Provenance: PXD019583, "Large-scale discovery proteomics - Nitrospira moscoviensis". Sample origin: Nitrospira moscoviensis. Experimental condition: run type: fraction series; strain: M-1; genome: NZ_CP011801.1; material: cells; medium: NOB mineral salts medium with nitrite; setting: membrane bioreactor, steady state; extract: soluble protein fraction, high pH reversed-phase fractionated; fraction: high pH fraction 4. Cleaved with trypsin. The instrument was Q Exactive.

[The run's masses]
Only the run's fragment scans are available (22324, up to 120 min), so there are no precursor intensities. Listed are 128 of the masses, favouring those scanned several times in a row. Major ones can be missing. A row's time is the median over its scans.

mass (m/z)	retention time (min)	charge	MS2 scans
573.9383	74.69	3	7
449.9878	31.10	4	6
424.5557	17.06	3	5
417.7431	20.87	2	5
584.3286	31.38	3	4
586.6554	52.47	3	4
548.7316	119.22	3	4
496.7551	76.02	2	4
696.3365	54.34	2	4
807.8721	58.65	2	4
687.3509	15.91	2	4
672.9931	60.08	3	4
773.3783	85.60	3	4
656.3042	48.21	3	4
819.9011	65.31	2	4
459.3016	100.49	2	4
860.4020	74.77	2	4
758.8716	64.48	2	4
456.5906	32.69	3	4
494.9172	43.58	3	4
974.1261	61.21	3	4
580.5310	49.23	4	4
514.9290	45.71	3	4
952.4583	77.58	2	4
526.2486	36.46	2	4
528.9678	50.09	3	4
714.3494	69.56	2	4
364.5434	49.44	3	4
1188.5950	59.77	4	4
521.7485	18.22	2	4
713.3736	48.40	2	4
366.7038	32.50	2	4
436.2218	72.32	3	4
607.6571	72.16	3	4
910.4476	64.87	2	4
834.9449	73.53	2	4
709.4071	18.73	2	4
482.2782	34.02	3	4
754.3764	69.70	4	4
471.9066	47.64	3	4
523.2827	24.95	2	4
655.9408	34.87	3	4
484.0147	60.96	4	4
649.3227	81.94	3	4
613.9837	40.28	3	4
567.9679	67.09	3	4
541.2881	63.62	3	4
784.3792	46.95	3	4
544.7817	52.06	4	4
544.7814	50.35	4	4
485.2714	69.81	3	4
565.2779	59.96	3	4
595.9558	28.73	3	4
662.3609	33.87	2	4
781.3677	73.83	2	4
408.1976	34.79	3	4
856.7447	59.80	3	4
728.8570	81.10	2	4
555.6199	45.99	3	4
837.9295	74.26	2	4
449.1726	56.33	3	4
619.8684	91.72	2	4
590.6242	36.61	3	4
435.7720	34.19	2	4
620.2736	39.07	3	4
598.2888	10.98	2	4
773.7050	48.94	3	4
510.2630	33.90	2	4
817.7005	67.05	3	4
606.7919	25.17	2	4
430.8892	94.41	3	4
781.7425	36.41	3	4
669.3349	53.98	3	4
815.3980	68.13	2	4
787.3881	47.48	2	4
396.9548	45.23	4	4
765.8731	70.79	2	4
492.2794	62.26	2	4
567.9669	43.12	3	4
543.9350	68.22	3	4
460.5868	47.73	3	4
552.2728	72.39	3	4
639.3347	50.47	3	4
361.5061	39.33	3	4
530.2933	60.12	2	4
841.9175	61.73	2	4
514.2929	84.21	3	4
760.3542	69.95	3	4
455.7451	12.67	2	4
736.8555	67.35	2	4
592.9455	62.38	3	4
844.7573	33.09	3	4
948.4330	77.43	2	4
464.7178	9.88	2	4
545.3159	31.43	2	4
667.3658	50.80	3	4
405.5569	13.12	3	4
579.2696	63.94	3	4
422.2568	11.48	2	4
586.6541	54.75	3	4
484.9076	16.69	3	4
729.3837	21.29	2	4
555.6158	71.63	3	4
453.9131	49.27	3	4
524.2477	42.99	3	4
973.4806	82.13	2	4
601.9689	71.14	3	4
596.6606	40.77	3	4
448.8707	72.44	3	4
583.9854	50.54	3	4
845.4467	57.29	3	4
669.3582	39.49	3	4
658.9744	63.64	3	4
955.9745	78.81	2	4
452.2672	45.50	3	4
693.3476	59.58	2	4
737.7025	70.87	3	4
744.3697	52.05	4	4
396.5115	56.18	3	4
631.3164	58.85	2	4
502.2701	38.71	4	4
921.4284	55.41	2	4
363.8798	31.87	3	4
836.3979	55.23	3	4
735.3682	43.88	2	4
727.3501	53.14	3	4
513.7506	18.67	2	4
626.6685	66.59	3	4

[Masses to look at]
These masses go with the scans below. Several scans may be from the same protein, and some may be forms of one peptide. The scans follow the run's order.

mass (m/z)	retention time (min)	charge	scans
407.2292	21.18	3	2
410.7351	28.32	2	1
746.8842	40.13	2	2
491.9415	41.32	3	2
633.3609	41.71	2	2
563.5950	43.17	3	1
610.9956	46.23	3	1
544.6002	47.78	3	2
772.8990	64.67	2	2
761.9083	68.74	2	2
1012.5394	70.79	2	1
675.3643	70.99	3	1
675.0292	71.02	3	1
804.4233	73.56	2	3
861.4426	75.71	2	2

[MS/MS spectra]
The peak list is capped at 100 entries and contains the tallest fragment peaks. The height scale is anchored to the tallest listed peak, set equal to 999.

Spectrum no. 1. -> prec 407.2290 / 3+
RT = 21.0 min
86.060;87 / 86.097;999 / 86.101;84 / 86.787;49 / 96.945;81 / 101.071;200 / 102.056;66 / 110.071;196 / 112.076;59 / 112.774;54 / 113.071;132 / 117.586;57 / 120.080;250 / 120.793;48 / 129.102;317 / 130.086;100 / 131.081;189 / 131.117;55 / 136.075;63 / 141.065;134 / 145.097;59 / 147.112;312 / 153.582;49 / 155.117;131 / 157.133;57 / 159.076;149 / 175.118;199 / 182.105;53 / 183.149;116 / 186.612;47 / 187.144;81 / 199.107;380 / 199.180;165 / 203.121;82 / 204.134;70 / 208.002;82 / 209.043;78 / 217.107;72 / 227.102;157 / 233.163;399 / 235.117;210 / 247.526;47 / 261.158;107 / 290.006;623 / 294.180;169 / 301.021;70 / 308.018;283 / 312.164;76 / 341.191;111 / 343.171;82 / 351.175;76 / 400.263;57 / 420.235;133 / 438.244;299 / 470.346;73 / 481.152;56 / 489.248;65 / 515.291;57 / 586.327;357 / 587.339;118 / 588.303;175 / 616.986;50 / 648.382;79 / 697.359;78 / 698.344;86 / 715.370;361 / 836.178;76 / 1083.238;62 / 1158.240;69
Best match: GTATLQPIPHGK
Assignment confidence: 99%
From: TonB C-terminal domain-containing protein (NITMOv2_4545, A0A0K2GJ92)
Fragment matches: y1 at 147.112, y2 at 204.134, y3 at 341.191, y4 at 438.244, y6 at 648.382, b2 at 159.076, y1-H2O at 129.102, y1-NH3 at 130.086, y4-H2O at 420.235, b2-H2O at 141.065, a2 at 131.081, Imm-L/I at 86.097, Imm-Q at 101.071, Imm-H at 110.071

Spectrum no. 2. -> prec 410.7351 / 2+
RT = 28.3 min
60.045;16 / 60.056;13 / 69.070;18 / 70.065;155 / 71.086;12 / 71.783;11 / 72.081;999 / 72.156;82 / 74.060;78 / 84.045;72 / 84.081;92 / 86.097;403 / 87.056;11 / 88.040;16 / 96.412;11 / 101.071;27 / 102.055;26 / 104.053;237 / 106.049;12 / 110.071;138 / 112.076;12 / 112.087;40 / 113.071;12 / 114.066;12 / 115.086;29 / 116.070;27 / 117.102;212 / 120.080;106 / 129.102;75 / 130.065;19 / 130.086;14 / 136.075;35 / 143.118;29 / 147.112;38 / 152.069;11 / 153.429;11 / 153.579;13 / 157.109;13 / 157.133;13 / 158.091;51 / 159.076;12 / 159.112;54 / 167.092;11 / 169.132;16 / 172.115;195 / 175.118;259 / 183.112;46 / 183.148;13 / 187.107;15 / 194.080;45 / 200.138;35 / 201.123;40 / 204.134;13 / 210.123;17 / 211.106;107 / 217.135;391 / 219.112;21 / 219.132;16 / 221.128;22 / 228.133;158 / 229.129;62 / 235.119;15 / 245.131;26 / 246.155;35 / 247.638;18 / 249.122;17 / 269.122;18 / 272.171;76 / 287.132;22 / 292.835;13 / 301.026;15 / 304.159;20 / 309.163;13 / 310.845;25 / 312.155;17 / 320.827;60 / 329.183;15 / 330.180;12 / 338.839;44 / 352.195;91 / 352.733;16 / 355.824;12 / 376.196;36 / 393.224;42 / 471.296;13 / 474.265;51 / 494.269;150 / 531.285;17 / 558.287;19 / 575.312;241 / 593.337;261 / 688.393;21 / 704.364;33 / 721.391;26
Best match: VQVTFAR
Assignment confidence: 99%
From: TonB C-terminal domain-containing protein (NITMOv2_4545, A0A0K2GJ92)
Fragment matches: y1 at 175.118, y2 at 246.155, y3 at 393.224, y4 at 494.269, y4^2 at 247.638, y5 at 593.337, y6 at 721.391, b2 at 228.133, b5 at 575.312, y1-H2O at 157.109, y1-NH3 at 158.091, y2-NH3 at 229.129, y3-NH3 at 376.196, y6-NH3 at 704.364, y6-H2O^2 at 352.195, b2-H2O at 210.123, b2-NH3 at 211.106, b5-NH3 at 558.287, a2 at 200.138, internal-VT-H2O at 183.112, internal-VT at 201.123, internal-FA at 219.112, internal-TF-CO at 221.128, internal-TF at 249.122, internal-QVT at 329.183, Imm-V at 72.081, Imm-T at 74.060, Imm-Q-NH3 at 84.045, Imm-Q at 101.071, Imm-R-NH3 at 112.087, Imm-F at 120.080

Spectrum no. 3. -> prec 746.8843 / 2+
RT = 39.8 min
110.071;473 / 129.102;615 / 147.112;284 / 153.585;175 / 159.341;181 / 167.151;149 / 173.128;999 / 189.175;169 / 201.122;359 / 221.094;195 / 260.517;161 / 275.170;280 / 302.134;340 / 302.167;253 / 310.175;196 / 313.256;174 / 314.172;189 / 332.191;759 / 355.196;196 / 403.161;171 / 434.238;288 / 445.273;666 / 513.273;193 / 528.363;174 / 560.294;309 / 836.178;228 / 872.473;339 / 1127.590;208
Best match: TVTAM[Oxidation]TGAEGLAQVK
Assignment confidence: 90%
From: DNA-binding response regulator in two-component regulatory system with PhoR (Or CreC) (phoB, A0A0K2G852)
Fragment matches: y1 at 147.112, y4 at 445.273, y9 at 872.473, b2 at 201.122, b3 at 302.167, y1-H2O at 129.102, y12-CH4SO at 1127.590, b4-H2O at 355.196, a2 at 173.128

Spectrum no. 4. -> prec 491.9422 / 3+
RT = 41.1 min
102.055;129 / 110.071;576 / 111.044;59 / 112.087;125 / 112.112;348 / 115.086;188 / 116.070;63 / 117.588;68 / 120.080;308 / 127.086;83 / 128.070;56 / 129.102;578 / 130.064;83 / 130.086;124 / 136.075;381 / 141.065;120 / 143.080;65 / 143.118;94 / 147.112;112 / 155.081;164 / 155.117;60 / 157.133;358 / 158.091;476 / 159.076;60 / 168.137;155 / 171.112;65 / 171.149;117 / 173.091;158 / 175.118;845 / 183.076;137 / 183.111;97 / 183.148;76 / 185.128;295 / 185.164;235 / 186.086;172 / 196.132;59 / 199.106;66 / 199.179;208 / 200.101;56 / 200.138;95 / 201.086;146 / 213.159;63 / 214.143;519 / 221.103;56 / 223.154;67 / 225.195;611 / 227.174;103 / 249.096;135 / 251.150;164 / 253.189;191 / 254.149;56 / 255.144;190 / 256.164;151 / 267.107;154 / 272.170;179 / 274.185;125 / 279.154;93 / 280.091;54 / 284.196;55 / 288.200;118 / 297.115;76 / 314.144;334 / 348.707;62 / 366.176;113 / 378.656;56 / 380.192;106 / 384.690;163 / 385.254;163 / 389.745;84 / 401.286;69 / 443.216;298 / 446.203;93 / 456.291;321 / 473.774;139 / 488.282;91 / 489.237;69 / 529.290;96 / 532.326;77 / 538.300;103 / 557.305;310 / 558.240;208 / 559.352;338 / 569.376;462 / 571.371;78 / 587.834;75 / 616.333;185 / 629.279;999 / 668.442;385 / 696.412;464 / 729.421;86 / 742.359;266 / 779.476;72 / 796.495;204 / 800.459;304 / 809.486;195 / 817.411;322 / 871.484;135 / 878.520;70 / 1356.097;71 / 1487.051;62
Best match: EAVVEHLHGTILR
Assignment confidence: 99%
From: Putative Histidine kinase family (NITMOv2_2701, A0A0K2GER9)
Fragment matches: y1 at 175.118, y2 at 288.200, y3 at 401.286, y5 at 559.352, y6 at 696.412, y6^2 at 348.707, y7 at 809.486, y8^2 at 473.774, y9^2 at 538.300, y10^2 at 587.834, b2 at 201.086, y1-NH3 at 158.091, y9-H2O^2 at 529.290, b2-H2O at 183.076, a1 at 102.055, a2 at 173.091, internal-VEH at 366.176, internal-EHL at 380.192, Imm-H at 110.071, Imm-R-NH3 at 112.087
Likely co-fragmented peptide: NAQVLALPR, charge 2, m/z 491.29; its peaks: b2 at 186.086, y2 at 272.170, b3 at 314.144, y3 at 385.254, y4 at 456.291, y5 at 569.376, y6 at 668.442, y7 at 796.495

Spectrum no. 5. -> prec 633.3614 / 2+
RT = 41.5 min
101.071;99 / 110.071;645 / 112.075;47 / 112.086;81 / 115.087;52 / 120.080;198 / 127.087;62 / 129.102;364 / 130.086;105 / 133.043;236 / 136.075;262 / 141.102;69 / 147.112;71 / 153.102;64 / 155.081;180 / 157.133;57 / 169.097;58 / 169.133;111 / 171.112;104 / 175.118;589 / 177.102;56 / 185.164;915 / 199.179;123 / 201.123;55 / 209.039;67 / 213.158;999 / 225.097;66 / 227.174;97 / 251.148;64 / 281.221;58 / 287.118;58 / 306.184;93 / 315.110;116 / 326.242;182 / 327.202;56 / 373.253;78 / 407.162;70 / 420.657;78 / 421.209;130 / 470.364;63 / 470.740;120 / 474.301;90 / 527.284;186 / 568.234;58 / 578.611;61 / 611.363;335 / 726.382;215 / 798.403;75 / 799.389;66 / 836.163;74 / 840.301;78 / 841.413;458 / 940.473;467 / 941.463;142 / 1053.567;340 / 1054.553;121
Best match: VLLVDDHTVVR
Assignment confidence: 99%
From: Putative Histidine kinase family (NITMOv2_2701, A0A0K2GER9)
Fragment matches: y1 at 175.118, y3 at 373.253, y4 at 474.301, y5 at 611.363, y5^2 at 306.184, y6 at 726.382, y7 at 841.413, y7^2 at 421.209, y8 at 940.473, y8^2 at 470.740, y9 at 1053.567, y9^2 at 527.284, b2 at 213.158, b3 at 326.242, a2 at 185.164, internal-LL-CO at 199.179, internal-TV at 201.123, internal-LL at 227.174, Imm-H at 110.071, Imm-R-NH3 at 112.086

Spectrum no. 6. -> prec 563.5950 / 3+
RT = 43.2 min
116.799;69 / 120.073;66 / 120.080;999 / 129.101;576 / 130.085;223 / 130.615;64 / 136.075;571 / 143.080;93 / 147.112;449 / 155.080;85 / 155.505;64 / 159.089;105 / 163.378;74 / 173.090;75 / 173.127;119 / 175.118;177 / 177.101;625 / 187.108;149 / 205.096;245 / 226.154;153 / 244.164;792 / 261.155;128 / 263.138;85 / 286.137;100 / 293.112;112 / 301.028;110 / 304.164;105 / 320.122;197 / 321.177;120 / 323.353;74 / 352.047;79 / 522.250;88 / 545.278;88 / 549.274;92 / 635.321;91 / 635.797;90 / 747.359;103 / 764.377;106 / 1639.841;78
Best match: GFDVAAADHGPTPMSSK via the M+1 peak
Assignment confidence: 90%
From: Putative Histidine kinase family (NITMOv2_2701, A0A0K2GER9)
Fragment matches: y1 at 147.112, y3 at 321.177, y5 at 549.274, y7 at 747.359, b2 at 205.096, b3 at 320.122, y1-H2O at 129.101, y1-NH3 at 130.085, a2 at 177.101, internal-AA at 143.080, internal-GP at 155.080, internal-DVA at 286.137, Imm-F at 120.080

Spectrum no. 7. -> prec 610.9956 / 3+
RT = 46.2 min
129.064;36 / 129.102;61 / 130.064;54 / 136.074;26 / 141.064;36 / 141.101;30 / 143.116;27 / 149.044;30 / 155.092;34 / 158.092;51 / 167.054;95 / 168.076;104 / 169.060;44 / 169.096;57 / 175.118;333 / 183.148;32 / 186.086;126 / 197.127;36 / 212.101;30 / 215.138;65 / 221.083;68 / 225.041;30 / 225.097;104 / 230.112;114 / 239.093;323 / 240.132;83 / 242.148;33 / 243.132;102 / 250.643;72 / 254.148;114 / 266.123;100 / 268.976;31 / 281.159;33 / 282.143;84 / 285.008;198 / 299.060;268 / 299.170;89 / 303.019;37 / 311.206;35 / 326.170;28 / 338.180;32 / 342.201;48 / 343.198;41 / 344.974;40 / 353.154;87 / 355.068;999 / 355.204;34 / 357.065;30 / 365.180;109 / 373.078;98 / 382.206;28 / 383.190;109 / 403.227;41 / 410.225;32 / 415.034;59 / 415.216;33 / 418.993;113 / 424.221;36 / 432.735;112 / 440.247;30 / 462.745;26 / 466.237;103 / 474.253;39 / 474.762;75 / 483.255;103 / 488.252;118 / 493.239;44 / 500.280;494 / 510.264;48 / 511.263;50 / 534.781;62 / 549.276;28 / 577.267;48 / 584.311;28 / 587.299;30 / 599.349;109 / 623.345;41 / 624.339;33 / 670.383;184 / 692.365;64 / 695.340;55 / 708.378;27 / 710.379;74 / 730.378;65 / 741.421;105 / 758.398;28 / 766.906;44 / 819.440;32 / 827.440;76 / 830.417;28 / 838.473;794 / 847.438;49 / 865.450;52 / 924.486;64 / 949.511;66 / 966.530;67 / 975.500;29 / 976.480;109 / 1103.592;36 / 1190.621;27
Best match: QGITQLSHQPAAVPLDR
Assignment confidence: 99%
From: Predicted DNA-binding protein ribbon-helix-helix domain-containing protein (NITMOv2_3054, A0A0K2GES8)
Fragment matches: y1 at 175.118, y3 at 403.227, y4 at 500.280, y4^2 at 250.643, y5 at 599.349, y6 at 670.383, y7 at 741.421, y8 at 838.473, y9 at 966.530, y10 at 1103.592, y11 at 1190.621, y14^2 at 766.906, b2 at 186.086, b3 at 299.170, b8 at 865.450, y4-NH3 at 483.255, y9-NH3 at 949.511, y9-H2O^2 at 474.762, y11-NH3^2 at 587.299, y14-NH3^2 at 758.398, b2-H2O at 168.076, b2-NH3 at 169.060, b3-H2O at 281.159, b3-NH3 at 282.143, b4-H2O at 382.206, b4-NH3 at 383.190, b5-H2O at 510.264, b6-H2O at 623.345, b7-H2O at 710.379, b8-H2O at 847.438, b8-H2O^2 at 424.221, b9-H2O at 975.500, b9-NH3 at 976.480, b9-H2O^2 at 488.252, a2 at 158.092, internal-PA-CO at 141.101, internal-PA at 169.096, internal-VP at 197.127, internal-TQ-H2O at 212.101, internal-IT at 215.138, internal-SH at 225.097, internal-TQ at 230.112, internal-PAA at 240.132, internal-QL at 242.148, internal-HQ at 266.123, internal-PLD at 326.170, internal-LSH at 338.180, internal-ITQ at 343.198, internal-SHQ at 353.154, internal-QLSH at 466.237

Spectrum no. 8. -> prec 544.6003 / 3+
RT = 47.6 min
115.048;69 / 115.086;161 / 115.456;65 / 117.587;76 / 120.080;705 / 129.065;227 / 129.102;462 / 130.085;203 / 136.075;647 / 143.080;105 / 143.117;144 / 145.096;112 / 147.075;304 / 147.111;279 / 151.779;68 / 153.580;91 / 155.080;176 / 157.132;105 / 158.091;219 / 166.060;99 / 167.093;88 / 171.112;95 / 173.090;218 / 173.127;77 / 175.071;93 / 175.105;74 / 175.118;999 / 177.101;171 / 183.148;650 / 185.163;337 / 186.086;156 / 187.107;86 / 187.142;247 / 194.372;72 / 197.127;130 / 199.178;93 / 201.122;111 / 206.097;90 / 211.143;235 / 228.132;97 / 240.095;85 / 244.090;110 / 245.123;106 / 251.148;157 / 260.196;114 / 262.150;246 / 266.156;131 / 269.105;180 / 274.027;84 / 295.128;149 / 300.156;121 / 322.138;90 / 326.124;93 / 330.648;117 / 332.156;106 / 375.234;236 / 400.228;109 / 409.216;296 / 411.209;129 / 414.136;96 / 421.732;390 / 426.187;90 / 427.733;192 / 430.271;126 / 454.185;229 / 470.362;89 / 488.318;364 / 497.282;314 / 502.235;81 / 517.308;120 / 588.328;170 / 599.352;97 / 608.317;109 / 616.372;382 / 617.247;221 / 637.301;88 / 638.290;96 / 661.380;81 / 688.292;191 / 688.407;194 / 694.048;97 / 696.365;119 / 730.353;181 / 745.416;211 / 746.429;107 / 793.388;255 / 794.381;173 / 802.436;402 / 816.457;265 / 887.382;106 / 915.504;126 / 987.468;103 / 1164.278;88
Best match: MHGQYAQAEQLLSR
Assignment confidence: 99%
From: Uncharacterized protein (NITMOv2_4807, A0A0K2GJP3)
Fragment matches: y1 at 175.118, y2 at 262.150, y3 at 375.234, y4 at 488.318, y5 at 616.372, y6 at 745.416, y7 at 816.457, b2 at 269.105, b3 at 326.124, b4 at 454.185, b5 at 617.247, b6 at 688.292, b8 at 887.382, y1-NH3 at 158.091, y2-NH3 at 245.123, y5-NH3 at 599.352, a4 at 426.187, Imm-Y at 136.075

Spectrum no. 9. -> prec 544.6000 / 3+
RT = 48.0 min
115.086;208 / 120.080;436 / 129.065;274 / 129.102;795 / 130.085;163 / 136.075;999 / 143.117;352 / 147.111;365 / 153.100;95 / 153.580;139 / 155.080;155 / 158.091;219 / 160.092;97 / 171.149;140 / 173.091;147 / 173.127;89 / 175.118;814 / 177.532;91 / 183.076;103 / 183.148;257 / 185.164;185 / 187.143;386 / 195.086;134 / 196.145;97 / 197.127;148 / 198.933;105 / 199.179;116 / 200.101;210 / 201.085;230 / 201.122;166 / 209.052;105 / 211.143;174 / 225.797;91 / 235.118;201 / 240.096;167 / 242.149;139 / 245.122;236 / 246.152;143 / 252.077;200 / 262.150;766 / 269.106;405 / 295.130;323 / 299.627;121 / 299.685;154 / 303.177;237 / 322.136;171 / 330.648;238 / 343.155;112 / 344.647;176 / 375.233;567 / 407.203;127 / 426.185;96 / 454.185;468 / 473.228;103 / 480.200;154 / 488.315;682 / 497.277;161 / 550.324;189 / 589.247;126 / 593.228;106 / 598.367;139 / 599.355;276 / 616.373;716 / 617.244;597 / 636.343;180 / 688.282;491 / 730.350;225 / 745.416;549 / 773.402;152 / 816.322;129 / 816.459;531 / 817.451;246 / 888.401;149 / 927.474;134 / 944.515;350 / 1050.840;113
Same precursor as scan 8 and at about the same time. Shared peaks include scan 8's b6, y1, y2, y3, y4, y5, y6 and y7.
Best match: MHGQYAQAEQLLSR
Assignment confidence: 99%
From: Uncharacterized protein (NITMOv2_4807, A0A0K2GJP3)
Fragment matches: y1 at 175.118, y2 at 262.150, y3 at 375.233, y4 at 488.315, y5 at 616.373, y6 at 745.416, y7 at 816.459, y8 at 944.515, b2 at 269.106, b4 at 454.185, b5 at 617.244, b6 at 688.282, b6^2 at 344.647, y1-NH3 at 158.091, y2-NH3 at 245.122, y5-H2O at 598.367, y5-NH3 at 599.355, y5-H2O^2 at 299.685, y8-NH3 at 927.474, internal-AE-CO at 173.091, internal-LS-CO at 173.127, internal-AE-H2O at 183.076, internal-HG at 195.086, internal-AQ at 200.101, internal-AE at 201.085, internal-LS at 201.122, internal-QL at 242.149, Imm-Y at 136.075

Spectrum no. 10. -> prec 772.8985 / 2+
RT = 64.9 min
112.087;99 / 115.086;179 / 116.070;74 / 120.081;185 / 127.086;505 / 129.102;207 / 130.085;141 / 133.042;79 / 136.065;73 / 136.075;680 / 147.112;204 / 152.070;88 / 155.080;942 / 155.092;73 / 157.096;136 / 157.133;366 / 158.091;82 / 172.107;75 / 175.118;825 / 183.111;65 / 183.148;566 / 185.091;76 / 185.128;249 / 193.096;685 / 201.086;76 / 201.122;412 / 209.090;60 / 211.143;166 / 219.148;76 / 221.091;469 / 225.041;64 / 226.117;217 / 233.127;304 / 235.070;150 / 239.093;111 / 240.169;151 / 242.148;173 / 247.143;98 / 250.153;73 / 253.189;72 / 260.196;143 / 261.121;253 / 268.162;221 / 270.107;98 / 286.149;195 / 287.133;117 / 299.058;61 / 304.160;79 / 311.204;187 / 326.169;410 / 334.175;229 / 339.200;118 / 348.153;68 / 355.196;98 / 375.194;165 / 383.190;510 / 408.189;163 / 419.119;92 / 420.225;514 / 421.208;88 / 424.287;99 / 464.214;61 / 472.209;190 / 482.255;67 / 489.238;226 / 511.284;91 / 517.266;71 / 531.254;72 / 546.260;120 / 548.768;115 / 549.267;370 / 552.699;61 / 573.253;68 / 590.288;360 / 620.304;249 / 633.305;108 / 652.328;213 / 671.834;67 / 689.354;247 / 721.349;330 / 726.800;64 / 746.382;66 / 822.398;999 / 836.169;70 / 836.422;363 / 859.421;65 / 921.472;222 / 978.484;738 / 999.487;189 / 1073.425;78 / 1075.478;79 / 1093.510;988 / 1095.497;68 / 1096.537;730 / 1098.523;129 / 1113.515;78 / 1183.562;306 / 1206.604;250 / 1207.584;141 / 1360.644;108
Best match: LAGPLDGVTTAEC[Carbamidomethyl]LK
Assignment confidence: 99%
From: Putative Histidine kinase family (NITMOv2_2701, A0A0K2GER9)
Fragment matches: y1 at 147.112, y2 at 260.196, y3 at 420.225, y4 at 549.267, y5 at 620.304, y6 at 721.349, y7 at 822.398, y8 at 921.472, y9 at 978.484, y10 at 1093.510, y11 at 1206.604, y12^2 at 652.328, b2 at 185.128, b3 at 242.148, b4 at 339.200, y1-H2O at 129.102, y1-NH3 at 130.085, y4-H2O at 531.254, y13-H2O^2 at 671.834, a2 at 157.133, a4 at 311.204, internal-AGP at 226.117, internal-GPL at 268.162, internal-PLD at 326.169, internal-GPLD at 383.190, internal-PLDGV at 482.255, Imm-C(cam) at 133.042

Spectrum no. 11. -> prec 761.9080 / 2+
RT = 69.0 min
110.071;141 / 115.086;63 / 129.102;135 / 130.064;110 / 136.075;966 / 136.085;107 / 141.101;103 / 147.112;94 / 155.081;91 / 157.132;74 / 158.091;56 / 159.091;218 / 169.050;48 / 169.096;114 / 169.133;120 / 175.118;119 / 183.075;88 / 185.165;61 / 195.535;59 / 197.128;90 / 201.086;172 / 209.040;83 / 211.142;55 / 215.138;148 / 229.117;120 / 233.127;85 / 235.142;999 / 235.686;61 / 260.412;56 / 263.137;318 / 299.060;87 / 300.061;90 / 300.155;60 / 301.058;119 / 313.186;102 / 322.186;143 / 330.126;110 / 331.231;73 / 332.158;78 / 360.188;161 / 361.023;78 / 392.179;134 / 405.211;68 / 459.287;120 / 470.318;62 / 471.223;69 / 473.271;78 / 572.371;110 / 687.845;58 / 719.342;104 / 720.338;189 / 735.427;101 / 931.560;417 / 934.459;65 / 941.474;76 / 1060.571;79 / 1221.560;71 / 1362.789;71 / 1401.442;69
Best match: YVEAEPVYLQALK
Assignment confidence: 99%
From: Uncharacterized protein (NITMOv2_4807, A0A0K2GJP3)
Fragment matches: y1 at 147.112, y3 at 331.231, y4 at 459.287, y5 at 572.371, y6 at 735.427, y8 at 931.560, b2 at 263.137, b3 at 392.179, y1-H2O at 129.102, a2 at 235.142, internal-PV-CO at 169.133, internal-EA-H2O at 183.075, internal-PV at 197.128, internal-EA at 201.086, internal-VE at 229.117, internal-VEA at 300.155, internal-LQA at 313.186, internal-EAE at 330.126, internal-PVY at 360.188, internal-YLQ at 405.211, internal-PVYL at 473.271, Imm-Y at 136.075

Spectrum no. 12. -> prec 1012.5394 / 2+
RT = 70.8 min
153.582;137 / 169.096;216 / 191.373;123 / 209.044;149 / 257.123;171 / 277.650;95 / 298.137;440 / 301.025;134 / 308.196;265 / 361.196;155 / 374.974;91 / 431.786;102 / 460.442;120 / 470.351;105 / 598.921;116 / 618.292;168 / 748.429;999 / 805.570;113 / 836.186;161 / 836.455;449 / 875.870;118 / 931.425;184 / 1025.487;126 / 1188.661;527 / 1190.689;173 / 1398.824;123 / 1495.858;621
Best match: TEPAEPPLPAALPAPVAPER via the M+1 peak
Assignment confidence: 60%
From: HD-GYP domain-containing protein (NITMOv2_1853, A0A0K2GBE7), if the peptide is right
Fragment matches: y8 at 836.455, y12 at 1188.661, y15 at 1495.858, y15^2 at 748.429, internal-PA at 169.096, internal-EPA at 298.137, internal-PPL at 308.196

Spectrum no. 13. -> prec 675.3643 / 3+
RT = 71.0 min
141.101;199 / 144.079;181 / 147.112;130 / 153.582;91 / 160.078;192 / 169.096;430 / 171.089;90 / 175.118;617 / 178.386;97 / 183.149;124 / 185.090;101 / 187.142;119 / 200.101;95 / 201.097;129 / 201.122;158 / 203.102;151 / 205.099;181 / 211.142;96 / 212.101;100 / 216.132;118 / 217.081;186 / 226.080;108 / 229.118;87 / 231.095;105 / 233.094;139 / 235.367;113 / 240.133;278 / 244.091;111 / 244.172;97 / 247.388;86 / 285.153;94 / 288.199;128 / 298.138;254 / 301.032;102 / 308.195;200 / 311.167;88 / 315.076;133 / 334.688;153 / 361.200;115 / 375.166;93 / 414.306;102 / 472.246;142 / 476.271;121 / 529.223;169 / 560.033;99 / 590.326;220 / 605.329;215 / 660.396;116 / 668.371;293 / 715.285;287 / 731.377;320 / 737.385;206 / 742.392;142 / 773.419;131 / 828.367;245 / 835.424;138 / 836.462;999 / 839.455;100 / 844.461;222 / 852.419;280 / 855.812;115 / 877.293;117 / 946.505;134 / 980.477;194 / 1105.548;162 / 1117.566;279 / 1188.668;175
Best match: TEPAEPPLPAALPAPVAPER via the M+1 peak
Assignment confidence: 70%
From: HD-GYP domain-containing protein (NITMOv2_1853, A0A0K2GBE7), if the peptide is right
Fragment matches: y1 at 175.118, y4 at 472.246, y6 at 668.371, y6^2 at 334.688, y8 at 836.462, y12 at 1188.668, b2 at 231.095, b8 at 835.424, y7-H2O^2 at 361.200, y17-H2O^2 at 839.455, a2 at 203.102, internal-PAA at 240.133, internal-EPA at 298.138, internal-PPL at 308.195, internal-PAEPPL at 605.329

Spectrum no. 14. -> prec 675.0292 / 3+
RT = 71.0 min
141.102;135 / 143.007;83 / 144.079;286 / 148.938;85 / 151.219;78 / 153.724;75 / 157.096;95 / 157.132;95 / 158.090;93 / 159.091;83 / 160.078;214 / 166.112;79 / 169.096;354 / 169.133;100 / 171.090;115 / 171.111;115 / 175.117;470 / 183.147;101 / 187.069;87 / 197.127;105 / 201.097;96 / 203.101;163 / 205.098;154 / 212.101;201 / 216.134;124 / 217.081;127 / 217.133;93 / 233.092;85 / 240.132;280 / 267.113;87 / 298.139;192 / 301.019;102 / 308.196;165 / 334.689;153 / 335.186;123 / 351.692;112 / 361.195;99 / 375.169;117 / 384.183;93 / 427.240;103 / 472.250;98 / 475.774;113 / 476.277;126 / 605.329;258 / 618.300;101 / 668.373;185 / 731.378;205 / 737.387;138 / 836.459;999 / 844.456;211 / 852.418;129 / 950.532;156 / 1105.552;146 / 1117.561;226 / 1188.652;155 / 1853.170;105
Best match: TEPAEPPLPAALPAPVAPER
Assignment confidence: 80%
From: HD-GYP domain-containing protein (NITMOv2_1853, A0A0K2GBE7), if the peptide is right
Fragment matches: y1 at 175.117, y4 at 472.250, y6 at 668.373, y6^2 at 334.689, y8 at 836.459, y12 at 1188.652, y1-NH3 at 158.090, y3-NH3 at 384.183, a2 at 203.101, internal-PAA at 240.132, internal-EPA at 298.139, internal-PPL at 308.196, internal-PAEPPL at 605.329

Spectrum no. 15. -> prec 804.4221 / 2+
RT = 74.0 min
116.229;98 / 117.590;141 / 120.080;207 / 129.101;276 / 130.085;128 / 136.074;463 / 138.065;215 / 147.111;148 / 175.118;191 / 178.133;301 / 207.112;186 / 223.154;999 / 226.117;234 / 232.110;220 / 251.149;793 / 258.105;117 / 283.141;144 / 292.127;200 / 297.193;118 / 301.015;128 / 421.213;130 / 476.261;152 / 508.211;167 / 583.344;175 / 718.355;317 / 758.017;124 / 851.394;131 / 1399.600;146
Best match: HLPQLAADELELMK
Assignment confidence: 60%
From: Putative Cytochrome c (NITMOv2_0573, A0A0K2G829), if the peptide is right
Fragment matches: y1 at 147.111, b2 at 251.149, b4 at 476.261, y1-H2O at 129.101, y1-NH3 at 130.085, a2 at 223.154

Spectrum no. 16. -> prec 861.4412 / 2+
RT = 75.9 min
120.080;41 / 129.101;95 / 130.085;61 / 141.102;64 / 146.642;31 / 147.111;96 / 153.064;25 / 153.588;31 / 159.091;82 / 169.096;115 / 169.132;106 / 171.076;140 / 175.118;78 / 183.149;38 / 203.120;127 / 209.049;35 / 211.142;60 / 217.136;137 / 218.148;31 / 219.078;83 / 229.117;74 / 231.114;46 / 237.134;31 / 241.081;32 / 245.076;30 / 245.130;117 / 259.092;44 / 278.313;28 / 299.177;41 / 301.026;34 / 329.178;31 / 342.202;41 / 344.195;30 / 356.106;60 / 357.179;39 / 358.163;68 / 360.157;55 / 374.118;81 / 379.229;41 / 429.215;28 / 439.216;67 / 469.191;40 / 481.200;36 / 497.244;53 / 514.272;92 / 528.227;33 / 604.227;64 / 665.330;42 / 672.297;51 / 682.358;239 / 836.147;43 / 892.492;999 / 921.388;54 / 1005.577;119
Best match: MVEEDLLPLPAPGQGR
Assignment confidence: 99%
From: TonB C-terminal domain-containing protein (NITMOv2_4545, A0A0K2GJ92)
Fragment matches: y1 at 175.118, y5 at 514.272, y7 at 682.358, y9 at 892.492, y10 at 1005.577, b2 at 231.114, b3 at 360.157, b5 at 604.227, y5-NH3 at 497.244, y7-NH3 at 665.330, a2 at 203.120, internal-PA-CO at 141.102, internal-PA at 169.096, internal-LP-CO at 183.149, internal-LP at 211.142, internal-VE at 229.117, internal-EE-H2O at 241.081, internal-ED at 245.076, internal-EE at 259.092, internal-DLL at 342.202, internal-EED-H2O at 356.106, internal-EED at 374.118, internal-PLPA at 379.229

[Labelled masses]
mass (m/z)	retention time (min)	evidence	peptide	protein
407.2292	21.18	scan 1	GTATLQPIPHGK	TonB C-terminal domain-containing protein (A0A0K2GJ92)
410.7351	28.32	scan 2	VQVTFAR	TonB C-terminal domain-containing protein (A0A0K2GJ92)
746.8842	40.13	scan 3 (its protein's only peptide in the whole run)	TVTAM[Oxidation]TGAEGLAQVK	phoB (rests on one peptide)
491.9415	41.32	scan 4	EAVVEHLHGTILR	Putative Histidine kinase family (A0A0K2GER9)
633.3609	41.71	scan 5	VLLVDDHTVVR	Putative Histidine kinase family (A0A0K2GER9)
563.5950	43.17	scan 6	GFDVAAADHGPTPMSSK via the M+1 peak	Putative Histidine kinase family (A0A0K2GER9)
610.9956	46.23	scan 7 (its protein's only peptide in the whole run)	QGITQLSHQPAAVPLDR	Predicted DNA-binding protein ribbon-helix-helix domain-containing protein (A0A0K2GES8) (rests on one peptide)
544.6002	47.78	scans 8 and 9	MHGQYAQAEQLLSR	Uncharacterized protein (A0A0K2GJP3)
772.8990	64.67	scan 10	LAGPLDGVTTAEC[Carbamidomethyl]LK	Putative Histidine kinase family (A0A0K2GER9)
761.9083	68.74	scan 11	YVEAEPVYLQALK	Uncharacterized protein (A0A0K2GJP3)
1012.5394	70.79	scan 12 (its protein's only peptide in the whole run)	TEPAEPPLPAALPAPVAPER via the M+1 peak (uncertain)	HD-GYP domain-containing protein (A0A0K2GBE7), if the peptide is right (rests on one peptide)
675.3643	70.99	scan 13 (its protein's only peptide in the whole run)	TEPAEPPLPAALPAPVAPER via the M+1 peak (uncertain)	HD-GYP domain-containing protein (A0A0K2GBE7), if the peptide is right (rests on one peptide)
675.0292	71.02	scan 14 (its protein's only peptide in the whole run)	TEPAEPPLPAALPAPVAPER (uncertain)	HD-GYP domain-containing protein (A0A0K2GBE7), if the peptide is right (rests on one peptide)
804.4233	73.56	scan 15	HLPQLAADELELMK (uncertain)	Putative Cytochrome c (A0A0K2G829), if the peptide is right
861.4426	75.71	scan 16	MVEEDLLPLPAPGQGR	TonB C-terminal domain-containing protein (A0A0K2GJ92)

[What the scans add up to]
- Scans 1, 2 and 16: 3 peptides of TonB C-terminal domain-containing protein (NITMOv2_4545, A0A0K2GJ92). These scans cover residues 115-126, 136-142 and 203-218 of its 337 residues.
- Scans 4, 5, 6 and 10: 4 peptides of Putative Histidine kinase family (NITMOv2_2701, A0A0K2GER9). These scans cover residues 58-72, 445-461, 542-552 and 643-655 of its 685 residues.
- Scans 8, 9 and 11: 2 peptides of Uncharacterized protein (NITMOv2_4807, A0A0K2GJP3). These scans cover residues 82-94 and 120-133 of its 226 residues.